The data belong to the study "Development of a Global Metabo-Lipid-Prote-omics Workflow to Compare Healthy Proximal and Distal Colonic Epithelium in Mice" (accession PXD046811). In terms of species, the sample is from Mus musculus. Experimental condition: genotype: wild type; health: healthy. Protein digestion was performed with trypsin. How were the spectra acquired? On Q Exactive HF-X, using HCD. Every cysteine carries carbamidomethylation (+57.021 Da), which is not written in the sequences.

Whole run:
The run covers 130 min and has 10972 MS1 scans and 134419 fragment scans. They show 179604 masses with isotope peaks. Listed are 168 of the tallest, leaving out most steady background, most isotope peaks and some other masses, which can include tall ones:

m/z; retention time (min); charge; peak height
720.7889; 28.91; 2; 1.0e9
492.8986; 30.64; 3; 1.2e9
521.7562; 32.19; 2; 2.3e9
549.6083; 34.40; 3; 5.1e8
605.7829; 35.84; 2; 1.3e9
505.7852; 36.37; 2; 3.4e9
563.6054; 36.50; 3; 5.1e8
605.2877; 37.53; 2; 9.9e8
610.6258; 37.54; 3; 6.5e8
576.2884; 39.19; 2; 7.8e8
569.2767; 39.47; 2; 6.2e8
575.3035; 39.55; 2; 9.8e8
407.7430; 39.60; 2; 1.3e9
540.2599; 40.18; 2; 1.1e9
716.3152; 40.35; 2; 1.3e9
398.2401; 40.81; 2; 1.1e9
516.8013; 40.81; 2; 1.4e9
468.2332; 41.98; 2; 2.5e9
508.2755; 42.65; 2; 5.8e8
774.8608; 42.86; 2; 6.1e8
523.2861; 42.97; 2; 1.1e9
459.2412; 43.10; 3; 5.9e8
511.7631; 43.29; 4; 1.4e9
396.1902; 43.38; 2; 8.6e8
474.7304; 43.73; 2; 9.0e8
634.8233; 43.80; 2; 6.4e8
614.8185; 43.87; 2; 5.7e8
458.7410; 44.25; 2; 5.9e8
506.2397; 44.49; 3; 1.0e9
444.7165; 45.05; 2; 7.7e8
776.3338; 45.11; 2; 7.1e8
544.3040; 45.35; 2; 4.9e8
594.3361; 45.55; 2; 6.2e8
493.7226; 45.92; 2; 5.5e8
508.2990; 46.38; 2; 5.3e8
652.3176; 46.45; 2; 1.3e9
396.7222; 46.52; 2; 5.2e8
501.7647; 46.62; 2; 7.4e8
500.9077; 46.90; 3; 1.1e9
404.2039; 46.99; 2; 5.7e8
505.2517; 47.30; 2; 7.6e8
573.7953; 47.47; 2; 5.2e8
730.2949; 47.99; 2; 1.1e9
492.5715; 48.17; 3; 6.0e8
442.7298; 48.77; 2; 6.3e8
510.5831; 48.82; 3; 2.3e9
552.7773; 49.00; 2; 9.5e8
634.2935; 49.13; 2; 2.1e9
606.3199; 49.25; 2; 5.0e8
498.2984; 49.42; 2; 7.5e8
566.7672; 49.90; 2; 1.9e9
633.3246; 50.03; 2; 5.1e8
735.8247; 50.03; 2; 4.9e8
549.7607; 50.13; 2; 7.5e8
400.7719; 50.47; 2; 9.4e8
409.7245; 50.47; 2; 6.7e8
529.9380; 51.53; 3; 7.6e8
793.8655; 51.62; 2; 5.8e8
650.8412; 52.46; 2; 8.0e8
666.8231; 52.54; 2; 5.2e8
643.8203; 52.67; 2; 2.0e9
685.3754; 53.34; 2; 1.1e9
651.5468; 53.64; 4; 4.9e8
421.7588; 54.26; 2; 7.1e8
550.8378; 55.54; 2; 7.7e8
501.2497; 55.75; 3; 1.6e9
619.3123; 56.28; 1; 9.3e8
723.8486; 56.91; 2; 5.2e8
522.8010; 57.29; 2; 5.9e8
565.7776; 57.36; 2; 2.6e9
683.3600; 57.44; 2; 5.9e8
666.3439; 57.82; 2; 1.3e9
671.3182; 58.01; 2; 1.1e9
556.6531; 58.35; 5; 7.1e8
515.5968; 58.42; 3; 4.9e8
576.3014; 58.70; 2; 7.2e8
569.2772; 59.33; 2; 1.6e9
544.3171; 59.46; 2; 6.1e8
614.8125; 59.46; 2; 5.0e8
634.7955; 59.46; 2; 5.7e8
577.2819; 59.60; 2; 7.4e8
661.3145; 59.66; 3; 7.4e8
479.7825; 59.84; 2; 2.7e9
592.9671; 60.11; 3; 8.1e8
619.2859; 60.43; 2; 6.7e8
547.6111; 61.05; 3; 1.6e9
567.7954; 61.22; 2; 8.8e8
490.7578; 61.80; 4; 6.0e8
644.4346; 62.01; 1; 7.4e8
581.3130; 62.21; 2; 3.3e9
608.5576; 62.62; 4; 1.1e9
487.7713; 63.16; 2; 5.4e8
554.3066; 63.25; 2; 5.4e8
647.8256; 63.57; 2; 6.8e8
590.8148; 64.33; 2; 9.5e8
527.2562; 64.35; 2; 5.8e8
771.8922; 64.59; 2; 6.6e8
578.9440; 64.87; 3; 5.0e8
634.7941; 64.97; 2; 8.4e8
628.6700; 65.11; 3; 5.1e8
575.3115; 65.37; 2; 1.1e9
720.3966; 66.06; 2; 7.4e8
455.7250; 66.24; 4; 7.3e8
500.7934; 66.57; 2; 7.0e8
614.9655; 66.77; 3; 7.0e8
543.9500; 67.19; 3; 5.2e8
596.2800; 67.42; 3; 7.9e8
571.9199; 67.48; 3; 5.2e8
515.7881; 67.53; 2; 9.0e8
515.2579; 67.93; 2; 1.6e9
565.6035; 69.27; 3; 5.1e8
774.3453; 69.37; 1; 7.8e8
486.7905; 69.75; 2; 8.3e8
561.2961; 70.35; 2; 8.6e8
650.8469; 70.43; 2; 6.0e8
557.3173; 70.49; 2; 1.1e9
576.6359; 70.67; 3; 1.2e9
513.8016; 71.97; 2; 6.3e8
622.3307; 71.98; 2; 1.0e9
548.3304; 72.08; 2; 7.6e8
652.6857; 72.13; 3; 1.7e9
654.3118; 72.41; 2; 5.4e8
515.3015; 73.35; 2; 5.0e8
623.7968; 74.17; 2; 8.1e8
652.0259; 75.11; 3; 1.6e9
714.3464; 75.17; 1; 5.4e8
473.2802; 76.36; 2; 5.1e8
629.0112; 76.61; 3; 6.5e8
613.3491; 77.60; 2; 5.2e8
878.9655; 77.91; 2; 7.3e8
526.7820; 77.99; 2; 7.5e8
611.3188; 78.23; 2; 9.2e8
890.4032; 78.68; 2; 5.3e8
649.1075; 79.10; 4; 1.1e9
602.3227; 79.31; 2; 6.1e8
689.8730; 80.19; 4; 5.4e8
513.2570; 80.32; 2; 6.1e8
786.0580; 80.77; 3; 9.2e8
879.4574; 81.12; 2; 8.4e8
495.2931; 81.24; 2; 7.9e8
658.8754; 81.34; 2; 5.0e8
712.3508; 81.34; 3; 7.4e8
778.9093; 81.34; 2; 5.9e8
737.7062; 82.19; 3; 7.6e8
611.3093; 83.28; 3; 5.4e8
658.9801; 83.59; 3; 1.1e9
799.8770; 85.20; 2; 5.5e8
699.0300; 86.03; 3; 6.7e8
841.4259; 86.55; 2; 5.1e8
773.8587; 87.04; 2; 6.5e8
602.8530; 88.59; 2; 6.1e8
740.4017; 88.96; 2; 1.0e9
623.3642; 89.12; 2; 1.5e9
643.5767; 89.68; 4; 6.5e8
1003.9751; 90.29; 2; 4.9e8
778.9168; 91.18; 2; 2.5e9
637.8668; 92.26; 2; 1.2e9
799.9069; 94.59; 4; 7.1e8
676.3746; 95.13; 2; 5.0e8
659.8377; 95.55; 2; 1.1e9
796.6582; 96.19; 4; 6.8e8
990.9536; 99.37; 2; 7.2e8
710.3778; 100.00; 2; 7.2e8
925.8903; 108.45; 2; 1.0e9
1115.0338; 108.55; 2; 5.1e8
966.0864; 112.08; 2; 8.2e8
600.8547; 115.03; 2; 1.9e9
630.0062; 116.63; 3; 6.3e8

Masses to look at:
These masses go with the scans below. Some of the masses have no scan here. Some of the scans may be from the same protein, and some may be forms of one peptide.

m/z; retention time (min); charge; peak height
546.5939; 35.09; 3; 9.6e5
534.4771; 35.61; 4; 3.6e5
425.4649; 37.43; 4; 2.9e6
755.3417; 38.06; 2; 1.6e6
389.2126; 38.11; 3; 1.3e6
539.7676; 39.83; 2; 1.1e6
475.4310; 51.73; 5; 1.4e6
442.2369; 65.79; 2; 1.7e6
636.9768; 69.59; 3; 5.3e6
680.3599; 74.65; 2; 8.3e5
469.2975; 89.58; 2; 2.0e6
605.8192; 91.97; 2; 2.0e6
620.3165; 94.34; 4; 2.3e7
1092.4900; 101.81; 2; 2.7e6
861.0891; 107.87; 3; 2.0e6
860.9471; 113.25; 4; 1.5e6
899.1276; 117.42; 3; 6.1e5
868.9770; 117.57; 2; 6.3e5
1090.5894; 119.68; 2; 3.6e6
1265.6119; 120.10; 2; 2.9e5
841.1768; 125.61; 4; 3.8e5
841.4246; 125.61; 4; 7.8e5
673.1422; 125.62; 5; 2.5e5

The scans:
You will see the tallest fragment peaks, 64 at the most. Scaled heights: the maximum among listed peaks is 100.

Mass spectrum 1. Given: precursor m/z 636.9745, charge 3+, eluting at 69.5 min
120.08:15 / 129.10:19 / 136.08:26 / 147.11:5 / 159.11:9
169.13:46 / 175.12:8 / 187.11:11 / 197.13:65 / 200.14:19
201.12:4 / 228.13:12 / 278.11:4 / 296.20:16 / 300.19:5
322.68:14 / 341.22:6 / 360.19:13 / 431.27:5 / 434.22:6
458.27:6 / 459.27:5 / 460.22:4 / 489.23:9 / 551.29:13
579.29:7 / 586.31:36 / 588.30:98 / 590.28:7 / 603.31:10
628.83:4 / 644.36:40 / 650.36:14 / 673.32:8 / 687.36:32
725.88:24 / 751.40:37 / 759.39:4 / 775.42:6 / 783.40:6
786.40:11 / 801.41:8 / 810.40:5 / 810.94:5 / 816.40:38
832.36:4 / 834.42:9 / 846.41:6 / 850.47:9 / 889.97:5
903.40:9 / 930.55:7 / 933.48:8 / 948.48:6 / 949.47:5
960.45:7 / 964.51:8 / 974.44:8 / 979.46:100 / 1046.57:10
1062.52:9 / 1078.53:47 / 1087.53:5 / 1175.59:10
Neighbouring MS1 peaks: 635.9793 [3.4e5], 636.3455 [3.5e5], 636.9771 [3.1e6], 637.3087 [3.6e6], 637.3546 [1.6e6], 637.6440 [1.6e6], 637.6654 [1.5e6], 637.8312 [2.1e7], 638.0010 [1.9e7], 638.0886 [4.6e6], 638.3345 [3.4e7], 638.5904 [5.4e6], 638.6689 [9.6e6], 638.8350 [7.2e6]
Peak annotations:
- immonium Y, 136.08
- y1, 175.12
- y5(2+), 322.68
- y3, 434.22
- y5, 644.36
- b6, 673.32
- y6, 759.39
- b7, 786.40
- y7, 846.41
- b8, 949.47
- y8, 960.45
Best match: NKSEVDLYNSDPLVCR
How sure: 90%
Close rivals: -
Likely interfering peptide: VPVYETPAGWR [z=2] - b2 197.13, b3 296.20, y5 586.31, y6 687.36, y7 816.40, y8 979.46, y9 1078.53, y10 1175.59

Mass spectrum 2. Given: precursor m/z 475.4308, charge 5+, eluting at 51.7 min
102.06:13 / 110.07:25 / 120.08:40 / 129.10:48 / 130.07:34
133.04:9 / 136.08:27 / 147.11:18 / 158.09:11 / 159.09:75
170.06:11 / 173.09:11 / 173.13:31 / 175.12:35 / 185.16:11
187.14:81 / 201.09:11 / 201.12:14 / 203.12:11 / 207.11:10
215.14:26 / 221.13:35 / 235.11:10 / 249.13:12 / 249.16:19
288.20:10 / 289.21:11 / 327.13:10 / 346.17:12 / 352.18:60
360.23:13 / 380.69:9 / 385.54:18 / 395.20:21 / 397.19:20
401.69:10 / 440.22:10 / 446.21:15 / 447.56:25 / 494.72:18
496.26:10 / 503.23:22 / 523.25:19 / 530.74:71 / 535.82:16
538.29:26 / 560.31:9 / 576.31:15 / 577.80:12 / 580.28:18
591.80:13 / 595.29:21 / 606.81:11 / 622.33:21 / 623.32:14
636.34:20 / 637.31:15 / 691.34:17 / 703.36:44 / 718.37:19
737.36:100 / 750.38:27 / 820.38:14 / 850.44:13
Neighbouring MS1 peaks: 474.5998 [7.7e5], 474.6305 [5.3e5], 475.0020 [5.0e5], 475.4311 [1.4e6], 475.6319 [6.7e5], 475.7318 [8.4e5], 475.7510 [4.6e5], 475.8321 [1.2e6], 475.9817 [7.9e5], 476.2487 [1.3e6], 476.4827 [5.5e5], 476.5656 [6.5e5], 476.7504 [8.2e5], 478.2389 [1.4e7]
Peak annotations:
- immonium E, 102.06
- y1-NH3, 158.09
- immonium W, 159.09
- y1, 175.12
- y6(2+), 346.17
- y3, 360.23
- y7-H2O(2+), 401.69
- y8(2+), 446.21
- y9-NH3(2+), 494.72
- y9(2+), 503.23
- y5, 576.31
- b9(2+), 591.80
- y6, 691.34
- y7, 820.38
- b7-H2O, 850.44
Best match: IRDKPEEQWWNAEDSEGKR
How sure: 90%
Close rivals: -

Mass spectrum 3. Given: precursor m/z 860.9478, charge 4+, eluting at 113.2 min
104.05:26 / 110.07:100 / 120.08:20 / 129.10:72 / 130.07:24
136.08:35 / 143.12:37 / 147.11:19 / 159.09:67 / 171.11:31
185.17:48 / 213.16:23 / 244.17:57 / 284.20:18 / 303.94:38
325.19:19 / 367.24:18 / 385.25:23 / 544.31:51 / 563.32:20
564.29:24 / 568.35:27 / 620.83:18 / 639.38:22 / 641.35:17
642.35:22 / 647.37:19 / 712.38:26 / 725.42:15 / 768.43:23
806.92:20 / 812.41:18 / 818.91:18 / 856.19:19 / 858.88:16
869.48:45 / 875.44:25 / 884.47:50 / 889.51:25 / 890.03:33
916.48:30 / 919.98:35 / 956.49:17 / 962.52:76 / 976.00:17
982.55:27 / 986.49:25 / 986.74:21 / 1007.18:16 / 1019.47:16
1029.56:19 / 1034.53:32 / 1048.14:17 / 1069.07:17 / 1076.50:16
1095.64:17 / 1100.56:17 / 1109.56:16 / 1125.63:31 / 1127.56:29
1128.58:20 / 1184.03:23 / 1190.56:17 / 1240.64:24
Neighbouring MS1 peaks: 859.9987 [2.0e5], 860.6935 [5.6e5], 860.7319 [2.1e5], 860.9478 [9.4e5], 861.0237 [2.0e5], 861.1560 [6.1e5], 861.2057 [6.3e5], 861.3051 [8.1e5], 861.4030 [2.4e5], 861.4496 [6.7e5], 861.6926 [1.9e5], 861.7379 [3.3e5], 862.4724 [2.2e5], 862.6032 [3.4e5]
Peak annotations: none
Best match: none found

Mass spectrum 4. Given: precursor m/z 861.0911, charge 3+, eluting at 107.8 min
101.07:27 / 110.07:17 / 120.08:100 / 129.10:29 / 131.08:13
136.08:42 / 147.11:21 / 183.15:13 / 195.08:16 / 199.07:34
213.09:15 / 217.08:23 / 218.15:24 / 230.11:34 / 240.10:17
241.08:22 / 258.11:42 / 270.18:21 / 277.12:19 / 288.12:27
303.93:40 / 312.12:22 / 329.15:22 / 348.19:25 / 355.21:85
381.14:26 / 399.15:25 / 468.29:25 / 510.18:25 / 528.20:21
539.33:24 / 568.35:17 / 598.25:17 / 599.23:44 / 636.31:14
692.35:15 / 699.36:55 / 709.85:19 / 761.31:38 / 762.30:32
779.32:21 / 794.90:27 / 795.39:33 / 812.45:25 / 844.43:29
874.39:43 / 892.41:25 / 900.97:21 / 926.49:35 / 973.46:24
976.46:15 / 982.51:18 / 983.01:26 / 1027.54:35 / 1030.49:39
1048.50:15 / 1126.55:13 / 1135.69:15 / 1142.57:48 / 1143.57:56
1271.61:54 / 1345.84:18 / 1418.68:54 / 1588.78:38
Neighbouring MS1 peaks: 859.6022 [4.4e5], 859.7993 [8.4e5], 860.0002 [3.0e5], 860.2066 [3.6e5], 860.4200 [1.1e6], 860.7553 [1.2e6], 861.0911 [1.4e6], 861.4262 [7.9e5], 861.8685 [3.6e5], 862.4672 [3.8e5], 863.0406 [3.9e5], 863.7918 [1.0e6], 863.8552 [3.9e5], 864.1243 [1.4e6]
Peak annotations: none
Best match: no confident match

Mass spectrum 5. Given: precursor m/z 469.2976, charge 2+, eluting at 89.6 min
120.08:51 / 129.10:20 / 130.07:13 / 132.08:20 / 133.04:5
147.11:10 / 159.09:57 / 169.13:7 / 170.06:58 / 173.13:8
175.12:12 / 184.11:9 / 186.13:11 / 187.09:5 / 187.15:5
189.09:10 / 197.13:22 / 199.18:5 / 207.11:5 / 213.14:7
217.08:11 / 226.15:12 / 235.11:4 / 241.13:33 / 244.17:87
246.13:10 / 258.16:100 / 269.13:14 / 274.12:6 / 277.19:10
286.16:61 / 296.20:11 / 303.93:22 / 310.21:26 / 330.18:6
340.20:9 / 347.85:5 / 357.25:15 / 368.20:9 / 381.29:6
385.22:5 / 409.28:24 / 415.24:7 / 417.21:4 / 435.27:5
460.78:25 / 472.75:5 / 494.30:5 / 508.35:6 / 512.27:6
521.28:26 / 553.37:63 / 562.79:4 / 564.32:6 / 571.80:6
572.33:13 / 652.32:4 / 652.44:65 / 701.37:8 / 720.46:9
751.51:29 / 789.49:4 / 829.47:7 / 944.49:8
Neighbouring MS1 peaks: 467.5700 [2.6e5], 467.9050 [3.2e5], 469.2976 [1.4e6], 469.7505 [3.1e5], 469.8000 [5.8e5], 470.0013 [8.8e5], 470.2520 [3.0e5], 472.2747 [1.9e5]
Peak annotations:
- y1-H2O, 129.10
- y1, 147.11
- immonium W, 159.09
- int VP-CO, 169.13
- int VP, 197.13
- y2-H2O, 226.15
- y2, 244.17
- a2, 258.16
- y5(2+), 277.19
- b2, 286.16
- int VVP, 296.20
- int PVL, 310.21
- y3, 357.25
- b3, 385.22
- int VPVL, 409.28
- prec-NH3(2+), 460.78
- y5, 553.37
- y6, 652.44
- y7, 751.51
Best match: WVVPVLPK
How sure: 99%
Close rivals: -

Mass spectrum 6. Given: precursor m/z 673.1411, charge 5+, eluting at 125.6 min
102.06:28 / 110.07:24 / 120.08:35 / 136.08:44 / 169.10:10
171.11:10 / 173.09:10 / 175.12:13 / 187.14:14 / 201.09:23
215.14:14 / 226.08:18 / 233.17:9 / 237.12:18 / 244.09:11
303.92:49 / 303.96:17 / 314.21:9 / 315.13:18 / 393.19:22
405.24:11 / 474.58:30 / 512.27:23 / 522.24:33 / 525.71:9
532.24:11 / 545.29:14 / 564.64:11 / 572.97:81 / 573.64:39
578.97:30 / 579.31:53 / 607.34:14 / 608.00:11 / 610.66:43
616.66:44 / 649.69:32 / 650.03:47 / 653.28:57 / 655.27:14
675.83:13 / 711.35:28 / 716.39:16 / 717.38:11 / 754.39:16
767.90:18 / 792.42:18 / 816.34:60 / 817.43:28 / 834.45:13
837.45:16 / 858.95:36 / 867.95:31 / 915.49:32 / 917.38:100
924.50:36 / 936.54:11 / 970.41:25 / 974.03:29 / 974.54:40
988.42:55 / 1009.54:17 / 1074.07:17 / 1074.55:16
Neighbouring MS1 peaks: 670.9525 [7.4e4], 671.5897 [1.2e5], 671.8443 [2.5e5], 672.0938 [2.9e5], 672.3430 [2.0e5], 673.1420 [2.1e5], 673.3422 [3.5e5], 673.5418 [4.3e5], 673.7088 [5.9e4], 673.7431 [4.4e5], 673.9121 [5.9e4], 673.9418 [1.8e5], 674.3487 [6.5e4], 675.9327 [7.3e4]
Peak annotations:
- immonium E, 102.06
- immonium H, 110.07
- immonium Y, 136.08
- int VA, 171.11
- int AT, 173.09
- y1, 175.12
- int TL-CO, 187.14
- int AE, 201.09
- int TL, 215.14
- int EN-H2O, 226.08
- int EN, 244.09
- int AEN, 315.13
- y3, 393.19
- b12(3+), 474.58
- b13(3+), 512.27
- y4, 522.24
- b14(3+), 545.29
- b15(3+), 578.97
- b15(3+) iso1, 579.31
- b16(3+), 616.66
- b17(3+), 649.69
- b17(3+) iso1, 650.03
- y5, 653.28
- b11(2+), 675.83
- b12(2+), 711.35
- b19(3+), 716.39
- b20(3+), 754.39
- b13(2+), 767.90
- y6, 816.34
- b14(2+), 817.43
- b7, 834.45
- b15-H2O(2+), 858.95
- b15(2+), 867.95
- b16-H2O(2+), 915.49
- y7, 917.38
- b16(2+), 924.50
- y8-H2O, 970.41
- b17(2+), 974.03
- y8, 988.42
- b18(2+), 1009.54
- b19(2+), 1074.07
Best match: HDLINQLQHNHALVTLVAENLATYMESMR
How sure: 99%
Close rivals: -

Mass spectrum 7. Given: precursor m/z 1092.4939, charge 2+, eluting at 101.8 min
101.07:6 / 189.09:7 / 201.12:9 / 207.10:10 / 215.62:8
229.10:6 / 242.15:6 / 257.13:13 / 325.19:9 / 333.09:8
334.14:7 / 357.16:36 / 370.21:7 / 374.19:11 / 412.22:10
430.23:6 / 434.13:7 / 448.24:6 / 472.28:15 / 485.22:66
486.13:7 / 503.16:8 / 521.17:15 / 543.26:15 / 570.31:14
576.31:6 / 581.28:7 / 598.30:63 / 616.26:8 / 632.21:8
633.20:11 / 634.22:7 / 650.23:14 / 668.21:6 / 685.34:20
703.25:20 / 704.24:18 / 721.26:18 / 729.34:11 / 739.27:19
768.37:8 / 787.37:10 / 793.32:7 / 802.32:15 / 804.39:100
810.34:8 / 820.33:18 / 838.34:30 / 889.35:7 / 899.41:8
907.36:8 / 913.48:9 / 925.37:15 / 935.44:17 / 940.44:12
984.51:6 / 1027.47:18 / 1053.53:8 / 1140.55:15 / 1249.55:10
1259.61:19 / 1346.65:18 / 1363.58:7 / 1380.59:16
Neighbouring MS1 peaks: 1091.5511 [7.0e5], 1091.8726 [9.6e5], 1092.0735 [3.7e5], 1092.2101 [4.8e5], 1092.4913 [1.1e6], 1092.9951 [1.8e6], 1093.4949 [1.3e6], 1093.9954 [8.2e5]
Peak annotations:
- immonium Q, 101.07
- b2, 189.09
- int IS, 201.12
- y2, 207.10
- int MP, 229.10
- int QI, 242.15
- int QQ, 257.13
- int PNL, 325.19
- int GCD, 333.09
- int DFA, 334.14
- int PMQ, 357.16
- int QQI, 370.21
- int SPNL, 412.22
- y4-H2O, 430.23
- int TGCD, 434.13
- y4, 448.24
- int PMQQ, 485.22
- b5-H2O, 503.16
- b5, 521.17
- y5, 576.31
- int PMQQI, 598.30
- b6-H2O, 650.23
- int PMQQIS, 685.34
- b7-H2O, 721.26
- b7, 739.27
- y7-NH3, 787.37
- y7, 804.39
- a8, 810.34
- b8-H2O, 820.33
- b8, 838.34
- b9-H2O, 907.36
- b9, 925.37
- y8, 935.44
- b12, 1249.55
- y11, 1259.61
- y12, 1346.65
- b13-NH3, 1363.58
- b13, 1380.59
Best match: STGCDFAVSPNLMPMQQIST
How sure: 99%
Close rivals: -

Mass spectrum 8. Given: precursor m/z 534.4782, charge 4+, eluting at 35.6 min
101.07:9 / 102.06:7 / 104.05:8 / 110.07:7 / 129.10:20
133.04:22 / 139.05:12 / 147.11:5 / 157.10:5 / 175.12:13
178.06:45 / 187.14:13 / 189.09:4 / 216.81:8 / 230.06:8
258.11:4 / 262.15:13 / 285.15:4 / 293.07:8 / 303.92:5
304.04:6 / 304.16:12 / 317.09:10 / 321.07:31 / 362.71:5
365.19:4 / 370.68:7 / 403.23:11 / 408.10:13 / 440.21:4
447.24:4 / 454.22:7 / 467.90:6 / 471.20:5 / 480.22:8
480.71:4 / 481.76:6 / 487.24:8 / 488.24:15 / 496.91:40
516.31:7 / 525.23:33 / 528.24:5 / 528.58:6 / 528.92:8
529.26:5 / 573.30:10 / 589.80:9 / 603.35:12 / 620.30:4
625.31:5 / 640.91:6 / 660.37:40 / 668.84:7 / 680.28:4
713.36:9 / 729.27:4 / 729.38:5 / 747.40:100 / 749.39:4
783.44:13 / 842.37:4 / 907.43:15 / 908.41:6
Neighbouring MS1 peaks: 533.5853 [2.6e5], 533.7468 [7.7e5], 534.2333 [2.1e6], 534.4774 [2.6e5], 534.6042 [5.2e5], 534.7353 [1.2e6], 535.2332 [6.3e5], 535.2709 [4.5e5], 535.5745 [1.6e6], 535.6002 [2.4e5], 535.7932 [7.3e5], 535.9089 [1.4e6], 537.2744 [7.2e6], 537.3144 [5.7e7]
Peak annotations:
- immonium E, 102.06
- immonium M, 104.05
- immonium H, 110.07
- immonium C(cam), 133.04
- y1, 175.12
- a2, 187.14
- y2, 262.15
- y15(3+), 640.91
Best match: TLMECCRPDHGYTHDSR
How sure: 30%
Close rivals: -

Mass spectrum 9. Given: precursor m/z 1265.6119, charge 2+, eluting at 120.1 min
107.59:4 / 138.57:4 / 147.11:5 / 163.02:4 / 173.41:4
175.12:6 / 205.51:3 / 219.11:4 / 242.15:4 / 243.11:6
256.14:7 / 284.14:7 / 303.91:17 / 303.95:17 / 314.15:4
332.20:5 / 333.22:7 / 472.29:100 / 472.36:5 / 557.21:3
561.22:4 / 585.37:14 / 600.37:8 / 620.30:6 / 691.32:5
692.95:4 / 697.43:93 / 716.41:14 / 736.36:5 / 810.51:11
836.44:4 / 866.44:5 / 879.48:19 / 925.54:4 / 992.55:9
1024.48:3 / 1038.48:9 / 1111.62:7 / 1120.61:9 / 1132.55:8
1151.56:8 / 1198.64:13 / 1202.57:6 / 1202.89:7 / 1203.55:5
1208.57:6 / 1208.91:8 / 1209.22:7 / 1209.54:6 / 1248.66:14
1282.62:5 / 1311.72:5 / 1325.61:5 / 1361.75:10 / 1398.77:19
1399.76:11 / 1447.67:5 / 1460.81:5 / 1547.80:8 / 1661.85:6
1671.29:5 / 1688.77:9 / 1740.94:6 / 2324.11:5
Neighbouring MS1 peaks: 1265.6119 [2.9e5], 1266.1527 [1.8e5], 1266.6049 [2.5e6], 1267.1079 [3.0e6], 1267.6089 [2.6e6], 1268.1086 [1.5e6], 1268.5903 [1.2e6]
Peak annotations:
- y1, 175.12
- b3, 243.11
- b4, 314.15
- y4, 472.29
- b6-H2O, 557.21
- y5, 585.37
- y6, 716.41
- y7, 879.48
- y8, 992.55
- y9, 1120.61
- y21(2+), 1208.57
- y10, 1248.66
- y11, 1361.75
- y12, 1460.81
Best match: NAGATCYMNSVIQQLYMIPSIR
How sure: 99%
Close rivals: -
Likely interfering peptide: ILQSSSEVGYDAMLGDFVNMVEK [z=2] - y1 147.11, y5 620.30, y7 866.44, y11 1282.62, y15 1688.77

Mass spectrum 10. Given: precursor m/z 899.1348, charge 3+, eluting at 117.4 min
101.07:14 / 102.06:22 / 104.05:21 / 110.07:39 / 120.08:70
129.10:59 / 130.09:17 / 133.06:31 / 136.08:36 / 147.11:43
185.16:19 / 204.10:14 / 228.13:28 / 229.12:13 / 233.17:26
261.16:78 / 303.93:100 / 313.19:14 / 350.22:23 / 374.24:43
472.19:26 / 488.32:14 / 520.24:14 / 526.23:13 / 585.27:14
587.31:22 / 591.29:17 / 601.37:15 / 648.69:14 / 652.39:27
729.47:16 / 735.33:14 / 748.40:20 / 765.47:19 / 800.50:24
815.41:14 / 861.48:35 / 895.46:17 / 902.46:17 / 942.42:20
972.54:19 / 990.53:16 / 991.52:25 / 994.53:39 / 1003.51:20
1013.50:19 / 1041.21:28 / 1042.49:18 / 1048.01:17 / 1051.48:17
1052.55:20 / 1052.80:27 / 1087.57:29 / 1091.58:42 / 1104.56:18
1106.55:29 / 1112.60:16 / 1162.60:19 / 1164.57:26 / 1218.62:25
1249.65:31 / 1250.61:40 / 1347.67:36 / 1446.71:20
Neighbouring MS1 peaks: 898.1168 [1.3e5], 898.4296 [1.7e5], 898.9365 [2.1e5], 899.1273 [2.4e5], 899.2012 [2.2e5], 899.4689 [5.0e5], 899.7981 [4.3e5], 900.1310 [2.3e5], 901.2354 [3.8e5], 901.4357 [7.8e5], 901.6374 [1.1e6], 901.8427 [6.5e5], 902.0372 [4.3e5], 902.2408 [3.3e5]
Peak annotations:
- immonium Q, 101.07
- immonium E, 102.06
- immonium M, 104.05
- immonium F, 120.08
- y1-H2O, 129.10
- y1-NH3, 130.09
- y1, 147.11
- y2, 261.16
- int QLA, 313.19
- y3, 374.24
- b4, 488.32
- y5, 601.37
- b6, 729.47
- y6, 748.40
- b7, 800.50
- y7, 861.48
- b9, 972.54
- y8, 990.53
- b19(2+), 1048.01
- b10, 1087.57
- y9, 1091.58
- y10, 1162.60
- b11, 1218.62
- y11, 1249.65
- b12, 1347.67
- b13, 1446.71
Best match: KLFVQLAGDDMEVSATELM(+15.99)NILNK
How sure: 90%
Close rivals: -

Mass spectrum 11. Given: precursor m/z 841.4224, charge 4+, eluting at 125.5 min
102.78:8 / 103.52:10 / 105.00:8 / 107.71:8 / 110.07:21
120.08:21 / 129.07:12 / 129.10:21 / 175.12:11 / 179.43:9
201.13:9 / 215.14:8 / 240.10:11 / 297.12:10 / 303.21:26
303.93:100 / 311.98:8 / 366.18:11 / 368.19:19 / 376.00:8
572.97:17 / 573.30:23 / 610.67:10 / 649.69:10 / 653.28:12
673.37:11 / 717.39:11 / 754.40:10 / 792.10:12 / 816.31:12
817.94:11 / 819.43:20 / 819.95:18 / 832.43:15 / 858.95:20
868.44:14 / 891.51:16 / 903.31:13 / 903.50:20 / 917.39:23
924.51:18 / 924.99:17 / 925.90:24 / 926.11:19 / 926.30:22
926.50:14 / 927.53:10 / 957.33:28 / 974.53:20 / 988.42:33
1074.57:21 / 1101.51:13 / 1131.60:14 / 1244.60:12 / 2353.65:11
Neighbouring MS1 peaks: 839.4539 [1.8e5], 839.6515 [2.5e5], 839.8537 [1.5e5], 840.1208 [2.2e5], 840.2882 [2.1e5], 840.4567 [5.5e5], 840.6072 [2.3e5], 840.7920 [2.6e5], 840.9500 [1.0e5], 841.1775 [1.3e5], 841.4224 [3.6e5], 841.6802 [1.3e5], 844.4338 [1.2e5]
Peak annotations:
- immonium H, 110.07
- y1, 175.12
- b3, 366.18
- y5, 653.28
- b15(2+), 868.44
- y7, 917.39
- b16(2+), 924.99
- b17(2+), 974.53
- y8, 988.42
- b19(2+), 1074.57
- y9, 1101.51
- b20(2+), 1131.60
Best match: HDLINQLQHN(+0.98)HALVTLVAENLATYMESMR
How sure: 40%
Close rivals: HDLIN(+0.98)QLQHNHALVTLVAENLATYMESMR (confidence 35%); HDLINQLQ(+0.98)HNHALVTLVAENLATYMESMR (confidence 5%); HDLINQ(+0.98)LQHNHALVTLVAENLATYMESMR (confidence 5%)

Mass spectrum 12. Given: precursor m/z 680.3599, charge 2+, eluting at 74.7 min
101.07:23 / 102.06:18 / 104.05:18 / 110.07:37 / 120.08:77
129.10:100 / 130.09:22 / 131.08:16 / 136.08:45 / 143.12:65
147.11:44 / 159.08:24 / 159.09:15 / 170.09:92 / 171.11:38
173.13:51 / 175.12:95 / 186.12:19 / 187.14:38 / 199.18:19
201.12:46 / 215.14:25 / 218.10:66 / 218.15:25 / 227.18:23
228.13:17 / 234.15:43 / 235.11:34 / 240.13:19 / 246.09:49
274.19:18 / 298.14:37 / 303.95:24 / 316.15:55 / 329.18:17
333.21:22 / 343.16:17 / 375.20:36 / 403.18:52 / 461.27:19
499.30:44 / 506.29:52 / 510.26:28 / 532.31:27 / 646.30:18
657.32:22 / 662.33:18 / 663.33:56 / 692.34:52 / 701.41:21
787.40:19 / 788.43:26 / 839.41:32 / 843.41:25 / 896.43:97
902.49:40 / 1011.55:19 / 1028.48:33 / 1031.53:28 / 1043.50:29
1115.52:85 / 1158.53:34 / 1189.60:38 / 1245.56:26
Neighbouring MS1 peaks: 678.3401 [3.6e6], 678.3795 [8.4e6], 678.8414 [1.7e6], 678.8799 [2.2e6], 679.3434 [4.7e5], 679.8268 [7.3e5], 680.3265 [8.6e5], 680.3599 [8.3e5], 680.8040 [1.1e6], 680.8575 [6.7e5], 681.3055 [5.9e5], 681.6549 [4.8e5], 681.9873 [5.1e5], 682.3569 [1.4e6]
Peak annotations:
- immonium Q, 101.07
- immonium E, 102.06
- a2, 143.12
- immonium W, 159.09
- b2, 171.11
- y1, 175.12
- b3-H2O, 240.13
- y2, 274.19
- b4, 329.18
- y5, 701.41
- y6, 788.43
- y7, 902.49
- y8, 1031.53
- y10, 1189.60
Best match: GISAENSWQIVR
How sure: 90%
Close rivals: -
Likely interfering peptide: NMSGQWFYEAK [z=2] - y1 147.11, y2 218.15, b2 246.09, y4 510.26, y5 657.32, y6 843.41, y8 1028.48, y9 1115.52

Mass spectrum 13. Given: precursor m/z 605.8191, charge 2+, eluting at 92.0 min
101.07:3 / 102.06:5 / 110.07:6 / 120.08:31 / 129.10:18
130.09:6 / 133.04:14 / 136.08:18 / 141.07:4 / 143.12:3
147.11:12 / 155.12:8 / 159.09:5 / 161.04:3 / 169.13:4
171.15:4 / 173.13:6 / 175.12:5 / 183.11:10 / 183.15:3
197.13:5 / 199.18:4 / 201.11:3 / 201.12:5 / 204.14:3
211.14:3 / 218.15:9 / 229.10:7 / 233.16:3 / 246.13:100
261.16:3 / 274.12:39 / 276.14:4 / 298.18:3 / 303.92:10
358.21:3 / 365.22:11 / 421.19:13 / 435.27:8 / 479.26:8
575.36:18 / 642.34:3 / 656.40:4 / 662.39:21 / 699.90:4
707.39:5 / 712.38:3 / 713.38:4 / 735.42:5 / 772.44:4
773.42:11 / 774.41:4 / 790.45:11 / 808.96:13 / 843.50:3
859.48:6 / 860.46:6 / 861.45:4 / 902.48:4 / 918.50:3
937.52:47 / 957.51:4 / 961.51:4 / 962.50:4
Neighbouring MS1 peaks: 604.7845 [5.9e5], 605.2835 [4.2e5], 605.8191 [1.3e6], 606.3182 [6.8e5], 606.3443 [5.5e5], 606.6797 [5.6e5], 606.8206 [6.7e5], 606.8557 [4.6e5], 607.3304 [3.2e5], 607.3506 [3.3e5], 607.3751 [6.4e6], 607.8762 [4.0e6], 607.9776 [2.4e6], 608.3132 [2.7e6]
Peak annotations:
- immonium Q, 101.07
- immonium F, 120.08
- y1-H2O, 129.10
- y1-NH3, 130.09
- a1, 133.04
- y1, 147.11
- int PL-CO, 183.15
- y2-NH3, 201.12
- int PL, 211.14
- y2, 218.15
- int LF-CO, 233.16
- a2, 246.13
- int LF, 261.16
- b2, 274.12
- int FQ, 276.14
- int SPL, 298.18
- int PLF, 358.21
- y3, 365.22
- b3, 421.19
- y5, 575.36
- y6, 662.39
- y7-H2O, 772.44
- y7-NH3, 773.42
- y7, 790.45
- y8, 937.52
Best match: CLFQSPLFAK
How sure: 99%
Close rivals: -

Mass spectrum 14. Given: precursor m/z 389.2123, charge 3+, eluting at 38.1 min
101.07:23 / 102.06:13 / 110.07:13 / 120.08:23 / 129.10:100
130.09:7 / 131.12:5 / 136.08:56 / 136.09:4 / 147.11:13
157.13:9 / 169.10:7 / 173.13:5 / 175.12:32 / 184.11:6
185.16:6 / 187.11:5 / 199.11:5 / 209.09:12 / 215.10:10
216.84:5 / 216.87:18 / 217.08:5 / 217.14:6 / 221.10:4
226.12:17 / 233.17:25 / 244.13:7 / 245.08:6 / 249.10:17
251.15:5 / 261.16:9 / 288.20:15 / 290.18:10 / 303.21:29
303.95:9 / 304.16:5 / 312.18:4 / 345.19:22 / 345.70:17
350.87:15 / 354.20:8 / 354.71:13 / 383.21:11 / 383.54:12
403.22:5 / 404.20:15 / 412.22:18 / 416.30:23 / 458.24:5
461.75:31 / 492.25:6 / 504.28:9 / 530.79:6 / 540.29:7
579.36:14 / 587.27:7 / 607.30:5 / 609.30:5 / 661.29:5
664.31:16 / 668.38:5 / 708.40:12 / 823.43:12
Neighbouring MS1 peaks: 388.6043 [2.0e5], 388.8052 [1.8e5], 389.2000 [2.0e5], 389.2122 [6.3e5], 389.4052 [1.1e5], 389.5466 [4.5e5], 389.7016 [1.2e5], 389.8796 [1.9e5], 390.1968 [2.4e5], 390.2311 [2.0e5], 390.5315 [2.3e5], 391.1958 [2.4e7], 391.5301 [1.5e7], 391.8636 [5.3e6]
Peak annotations:
- immonium E, 102.06
- immonium Y, 136.08
- y1, 175.12
- b4-NH3(2+), 221.10
- b2-H2O, 226.12
- b2, 244.13
- y4(2+), 290.18
- y2, 303.21
- y5-H2O(2+), 345.70
- y8(3+), 350.87
- y5(2+), 354.71
- prec-H2O(3+), 383.21
- prec-NH3(3+), 383.54
- y6(2+), 412.22
- y3, 416.30
- y7(2+), 461.75
- y4, 579.36
- b5, 587.27
- y5, 708.40
- y6, 823.43
Best match: DKVDEYIKR
How sure: 99%
Close rivals: -

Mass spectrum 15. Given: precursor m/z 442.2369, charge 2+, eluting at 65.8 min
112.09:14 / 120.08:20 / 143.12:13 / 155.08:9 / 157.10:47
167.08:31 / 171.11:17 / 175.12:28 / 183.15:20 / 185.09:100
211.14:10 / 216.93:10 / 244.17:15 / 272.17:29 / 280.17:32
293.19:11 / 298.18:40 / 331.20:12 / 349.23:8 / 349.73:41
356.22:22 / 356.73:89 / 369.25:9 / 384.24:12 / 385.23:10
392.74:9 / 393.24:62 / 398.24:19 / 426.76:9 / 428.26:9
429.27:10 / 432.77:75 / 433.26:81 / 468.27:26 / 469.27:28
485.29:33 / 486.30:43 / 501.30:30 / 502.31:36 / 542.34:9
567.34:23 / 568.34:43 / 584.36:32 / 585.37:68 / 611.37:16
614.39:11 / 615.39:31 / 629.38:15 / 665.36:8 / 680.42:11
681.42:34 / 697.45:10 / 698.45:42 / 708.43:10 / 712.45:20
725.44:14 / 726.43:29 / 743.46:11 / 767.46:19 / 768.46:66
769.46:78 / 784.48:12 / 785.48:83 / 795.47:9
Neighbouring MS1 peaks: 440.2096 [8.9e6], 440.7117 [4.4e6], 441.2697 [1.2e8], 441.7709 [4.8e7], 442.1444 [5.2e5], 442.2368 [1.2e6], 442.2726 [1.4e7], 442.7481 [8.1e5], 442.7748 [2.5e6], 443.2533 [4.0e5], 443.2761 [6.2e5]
Peak annotations: none
Best match: no reliable match

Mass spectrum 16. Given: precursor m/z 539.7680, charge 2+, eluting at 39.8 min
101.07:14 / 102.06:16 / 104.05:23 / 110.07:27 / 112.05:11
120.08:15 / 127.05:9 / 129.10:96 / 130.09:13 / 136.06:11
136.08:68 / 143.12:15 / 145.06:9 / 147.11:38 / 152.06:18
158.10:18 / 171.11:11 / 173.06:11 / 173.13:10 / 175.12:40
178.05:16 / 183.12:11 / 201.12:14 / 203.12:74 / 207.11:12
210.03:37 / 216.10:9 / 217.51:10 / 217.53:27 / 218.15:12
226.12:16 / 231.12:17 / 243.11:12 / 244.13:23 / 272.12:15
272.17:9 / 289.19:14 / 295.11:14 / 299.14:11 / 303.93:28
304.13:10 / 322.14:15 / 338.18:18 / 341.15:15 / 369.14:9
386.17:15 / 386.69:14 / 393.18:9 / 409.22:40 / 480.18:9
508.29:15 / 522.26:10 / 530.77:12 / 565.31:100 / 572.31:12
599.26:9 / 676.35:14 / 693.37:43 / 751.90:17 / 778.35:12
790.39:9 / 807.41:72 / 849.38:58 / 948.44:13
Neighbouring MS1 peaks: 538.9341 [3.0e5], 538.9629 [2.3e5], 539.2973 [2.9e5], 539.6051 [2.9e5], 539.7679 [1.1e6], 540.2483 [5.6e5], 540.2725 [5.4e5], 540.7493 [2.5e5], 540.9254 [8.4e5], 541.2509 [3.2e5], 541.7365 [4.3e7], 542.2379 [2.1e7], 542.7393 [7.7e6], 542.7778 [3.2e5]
Peak annotations:
- immonium Q, 101.07
- immonium Y, 136.08
- a2, 145.06
- b2, 173.06
- y1, 175.12
- a3, 244.13
- b3, 272.12
- y2, 338.18
- b4-NH3, 369.14
- b4, 386.17
- y3, 409.22
- y4, 508.29
- prec-H2O(2+), 530.77
- y5, 565.31
- y6-NH3, 676.35
- y6, 693.37
- y7-NH3, 790.39
- y7, 807.41
Best match: N(+0.98)GVNQGVAYR
How sure: 98%
Close rivals: -

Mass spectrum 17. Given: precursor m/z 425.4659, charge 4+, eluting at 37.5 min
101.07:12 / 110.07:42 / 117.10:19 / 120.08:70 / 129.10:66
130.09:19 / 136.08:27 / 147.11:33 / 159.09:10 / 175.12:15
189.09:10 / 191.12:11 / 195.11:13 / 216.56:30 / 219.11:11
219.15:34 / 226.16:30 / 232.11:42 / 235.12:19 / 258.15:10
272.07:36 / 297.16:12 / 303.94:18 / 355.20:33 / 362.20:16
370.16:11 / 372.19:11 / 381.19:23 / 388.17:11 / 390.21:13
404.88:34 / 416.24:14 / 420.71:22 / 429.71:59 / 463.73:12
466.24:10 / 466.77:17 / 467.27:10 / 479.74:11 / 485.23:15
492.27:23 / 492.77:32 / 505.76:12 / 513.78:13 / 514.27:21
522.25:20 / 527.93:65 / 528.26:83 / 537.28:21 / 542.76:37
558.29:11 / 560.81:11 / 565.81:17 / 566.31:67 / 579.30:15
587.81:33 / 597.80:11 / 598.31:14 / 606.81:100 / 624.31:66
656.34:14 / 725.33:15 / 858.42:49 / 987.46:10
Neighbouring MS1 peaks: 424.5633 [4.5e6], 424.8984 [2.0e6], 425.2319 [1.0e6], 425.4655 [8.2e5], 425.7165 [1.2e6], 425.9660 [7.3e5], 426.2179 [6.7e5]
Peak annotations:
- immonium Q, 101.07
- immonium H, 110.07
- immonium F, 120.08
- y1, 175.12
- int PKE, 355.20
- b3-H2O, 370.16
- y6(2+), 381.19
- b3, 388.17
- y3, 390.21
- y10(3+), 404.88
- y7-H2O(2+), 420.71
- y7(2+), 429.71
- y8-H2O(2+), 485.23
- y4, 537.28
- y9(2+), 558.29
- y10-H2O(2+), 597.80
- y10-H2O(2+) iso1, 598.31
- y10(2+), 606.81
- y5, 624.31
- y11(2+), 656.34
- y7, 858.42
- y8, 987.46
Best match: VQCVPKEPHSFQSR
How sure: 99%
Close rivals: -

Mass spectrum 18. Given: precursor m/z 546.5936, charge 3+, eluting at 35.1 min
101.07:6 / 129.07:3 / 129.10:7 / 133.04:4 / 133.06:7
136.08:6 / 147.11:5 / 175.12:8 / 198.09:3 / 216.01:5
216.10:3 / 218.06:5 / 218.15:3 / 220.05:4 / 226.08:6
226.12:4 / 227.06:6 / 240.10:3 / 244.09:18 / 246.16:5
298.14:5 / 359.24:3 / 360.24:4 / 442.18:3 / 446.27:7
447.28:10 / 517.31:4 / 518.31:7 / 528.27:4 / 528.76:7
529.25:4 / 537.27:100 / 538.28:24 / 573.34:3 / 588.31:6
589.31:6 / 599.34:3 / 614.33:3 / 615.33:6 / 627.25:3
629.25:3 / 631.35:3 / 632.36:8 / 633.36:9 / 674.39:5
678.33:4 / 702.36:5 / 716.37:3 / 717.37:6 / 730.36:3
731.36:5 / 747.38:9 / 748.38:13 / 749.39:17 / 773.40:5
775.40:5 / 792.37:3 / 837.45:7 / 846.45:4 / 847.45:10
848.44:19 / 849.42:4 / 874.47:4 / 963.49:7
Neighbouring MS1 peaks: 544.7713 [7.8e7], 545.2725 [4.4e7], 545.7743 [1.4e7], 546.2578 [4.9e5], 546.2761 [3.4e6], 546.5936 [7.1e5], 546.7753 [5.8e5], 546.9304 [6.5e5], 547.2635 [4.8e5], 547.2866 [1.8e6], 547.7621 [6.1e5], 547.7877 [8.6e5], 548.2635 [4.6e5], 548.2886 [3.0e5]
Peak annotations:
- y1-H2O, 129.10
- immonium C(cam), 133.04
- y1, 147.11
- b5, 599.34
- y6, 678.33
- y7, 792.37
Best match: KIIEDCSNSDETVK
How sure: 90%
Close rivals: -

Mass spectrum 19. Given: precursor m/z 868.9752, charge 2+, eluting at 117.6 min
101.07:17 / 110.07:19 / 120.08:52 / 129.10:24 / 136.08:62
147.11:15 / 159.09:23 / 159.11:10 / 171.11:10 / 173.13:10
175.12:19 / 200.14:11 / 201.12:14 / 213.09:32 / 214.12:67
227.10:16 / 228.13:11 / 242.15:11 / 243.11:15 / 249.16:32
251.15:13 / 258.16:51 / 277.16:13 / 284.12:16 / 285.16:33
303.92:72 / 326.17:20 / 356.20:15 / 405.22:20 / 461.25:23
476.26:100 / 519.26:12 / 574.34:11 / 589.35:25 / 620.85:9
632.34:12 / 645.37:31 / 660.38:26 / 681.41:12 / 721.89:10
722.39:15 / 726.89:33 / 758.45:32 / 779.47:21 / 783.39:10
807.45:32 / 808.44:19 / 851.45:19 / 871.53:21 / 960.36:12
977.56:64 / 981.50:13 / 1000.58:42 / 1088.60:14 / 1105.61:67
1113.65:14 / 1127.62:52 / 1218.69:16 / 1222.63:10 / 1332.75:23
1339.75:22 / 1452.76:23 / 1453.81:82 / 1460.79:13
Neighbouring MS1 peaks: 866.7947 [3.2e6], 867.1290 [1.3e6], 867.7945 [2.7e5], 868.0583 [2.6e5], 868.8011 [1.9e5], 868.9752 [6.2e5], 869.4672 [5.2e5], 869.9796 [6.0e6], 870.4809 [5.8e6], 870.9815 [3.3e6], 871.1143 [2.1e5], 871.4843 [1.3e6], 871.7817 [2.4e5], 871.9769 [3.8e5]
Peak annotations:
- immonium Q, 101.07
- immonium F, 120.08
- immonium Y, 136.08
- y1, 175.12
- a2, 249.16
- b2, 277.16
- int IQN, 356.20
- b3, 405.22
- y4, 476.26
- b4, 519.26
- y5, 589.35
- b5, 632.34
- y6, 660.38
- y13-NH3(2+), 722.39
- y7, 807.45
- y9, 977.56
- y10-NH3, 1088.60
- y10, 1105.61
- y11, 1218.69
- y12, 1332.75
- y13, 1460.79
Best match: YIQNLQGLFALPFGR
How sure: 99%
Close rivals: -

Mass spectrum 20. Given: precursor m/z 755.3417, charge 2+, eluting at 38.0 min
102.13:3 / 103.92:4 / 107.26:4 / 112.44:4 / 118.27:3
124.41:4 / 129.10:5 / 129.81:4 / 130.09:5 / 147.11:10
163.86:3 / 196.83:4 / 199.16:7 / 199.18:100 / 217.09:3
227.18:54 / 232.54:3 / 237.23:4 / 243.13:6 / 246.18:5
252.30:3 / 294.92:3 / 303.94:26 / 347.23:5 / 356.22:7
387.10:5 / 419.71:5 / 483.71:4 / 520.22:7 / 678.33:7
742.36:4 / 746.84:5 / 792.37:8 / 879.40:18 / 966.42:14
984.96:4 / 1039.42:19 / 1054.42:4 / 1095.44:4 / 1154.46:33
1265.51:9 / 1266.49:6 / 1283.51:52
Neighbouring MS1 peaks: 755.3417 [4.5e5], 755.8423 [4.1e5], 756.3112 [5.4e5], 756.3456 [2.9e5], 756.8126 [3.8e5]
Relative to scan 18, the neutral mass is about 128.09 Da lighter. The peaks in common include that scan's y1, y6 and y7.
Peak annotations:
- y1-H2O, 129.10
- y1-NH3, 130.09
- y1, 147.11
- a2, 199.18
- b2, 227.18
- int IE, 243.13
- y2, 246.18
- y3, 347.23
- b3, 356.22
- y9(2+), 520.22
- y6, 678.33
- prec-NH3(2+), 746.84
- y7, 792.37
- y8, 879.40
- y10, 1154.46
- y11-NH3, 1266.49
- y11, 1283.51
Best match: IIEDCSNSDETVK
How sure: 99%
Close rivals: -

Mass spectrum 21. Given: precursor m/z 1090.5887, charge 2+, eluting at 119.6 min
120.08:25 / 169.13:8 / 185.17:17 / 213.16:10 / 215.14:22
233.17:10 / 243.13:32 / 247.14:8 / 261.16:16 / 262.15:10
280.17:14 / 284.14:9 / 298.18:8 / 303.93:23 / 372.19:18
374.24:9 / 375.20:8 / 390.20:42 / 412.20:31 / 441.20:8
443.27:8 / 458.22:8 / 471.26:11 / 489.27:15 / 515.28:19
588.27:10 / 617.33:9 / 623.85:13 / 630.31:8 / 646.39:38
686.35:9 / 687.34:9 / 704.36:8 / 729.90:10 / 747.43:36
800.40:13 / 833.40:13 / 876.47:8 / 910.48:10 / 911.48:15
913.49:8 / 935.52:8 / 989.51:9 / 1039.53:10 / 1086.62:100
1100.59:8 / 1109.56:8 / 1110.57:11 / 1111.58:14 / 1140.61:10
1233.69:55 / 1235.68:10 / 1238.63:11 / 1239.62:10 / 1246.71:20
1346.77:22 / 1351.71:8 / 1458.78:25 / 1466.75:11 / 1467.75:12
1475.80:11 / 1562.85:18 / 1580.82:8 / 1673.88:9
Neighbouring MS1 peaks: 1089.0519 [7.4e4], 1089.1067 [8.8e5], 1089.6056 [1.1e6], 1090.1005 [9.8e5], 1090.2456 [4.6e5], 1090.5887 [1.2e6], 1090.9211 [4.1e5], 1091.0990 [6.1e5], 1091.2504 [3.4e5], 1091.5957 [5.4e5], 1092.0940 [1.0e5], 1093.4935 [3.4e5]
Peak annotations: none
Best match: none found

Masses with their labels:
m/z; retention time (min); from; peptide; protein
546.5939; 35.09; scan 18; KIIEDCSNSDETVK; Usp9x
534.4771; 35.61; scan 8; TLMECCRPDHGYTHDSR (only a guess); Trip12, if the peptide is right
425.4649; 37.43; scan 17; VQCVPKEPHSFQSR; Myg1
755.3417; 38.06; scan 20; IIEDCSNSDETVK; Usp9x
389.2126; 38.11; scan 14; DKVDEYIKR; Ube2f
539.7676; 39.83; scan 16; N(+0.98)GVNQGVAYR; Ash2l
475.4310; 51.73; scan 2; IRDKPEEQWWNAEDSEGKR; Crk
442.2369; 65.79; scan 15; no label; -
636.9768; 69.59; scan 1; NKSEVDLYNSDPLVCR; Mgll
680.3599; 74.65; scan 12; GISAENSWQIVR; Pxk
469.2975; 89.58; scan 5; WVVPVLPK; Usp9x (or a close relative)
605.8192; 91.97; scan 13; CLFQSPLFAK; Carm1
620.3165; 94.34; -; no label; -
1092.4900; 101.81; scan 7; STGCDFAVSPNLMPMQQIST; Oxct1
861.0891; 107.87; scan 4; no label; -
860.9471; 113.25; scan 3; no label; -
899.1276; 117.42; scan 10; KLFVQLAGDDMEVSATELM(+15.99)NILNK; Capns1
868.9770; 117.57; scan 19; YIQNLQGLFALPFGR; Trip12
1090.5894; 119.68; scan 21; no label; -
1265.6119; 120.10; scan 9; NAGATCYMNSVIQQLYMIPSIR; Usp9x (or a close relative)
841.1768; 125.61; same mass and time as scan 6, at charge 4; HDLINQLQHNHALVTLVAENLATYMESMR; Usp9x
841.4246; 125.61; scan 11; HDLINQLQHN(+0.98)HALVTLVAENLATYMESMR (site uncertain); Usp9x
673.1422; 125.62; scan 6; HDLINQLQHNHALVTLVAENLATYMESMR; Usp9x

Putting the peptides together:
- Scans 5, 6, 9, 11, 18 and 20: 5 peptides of Ubiquitin carboxyl-terminal hydrolase 9X (Usp9x, P70398). These scans cover residues 84-91, 600-628, 1561-1582 and 2288-2301 of its 2559 residues. 2 of the peptides could also come from a close relative.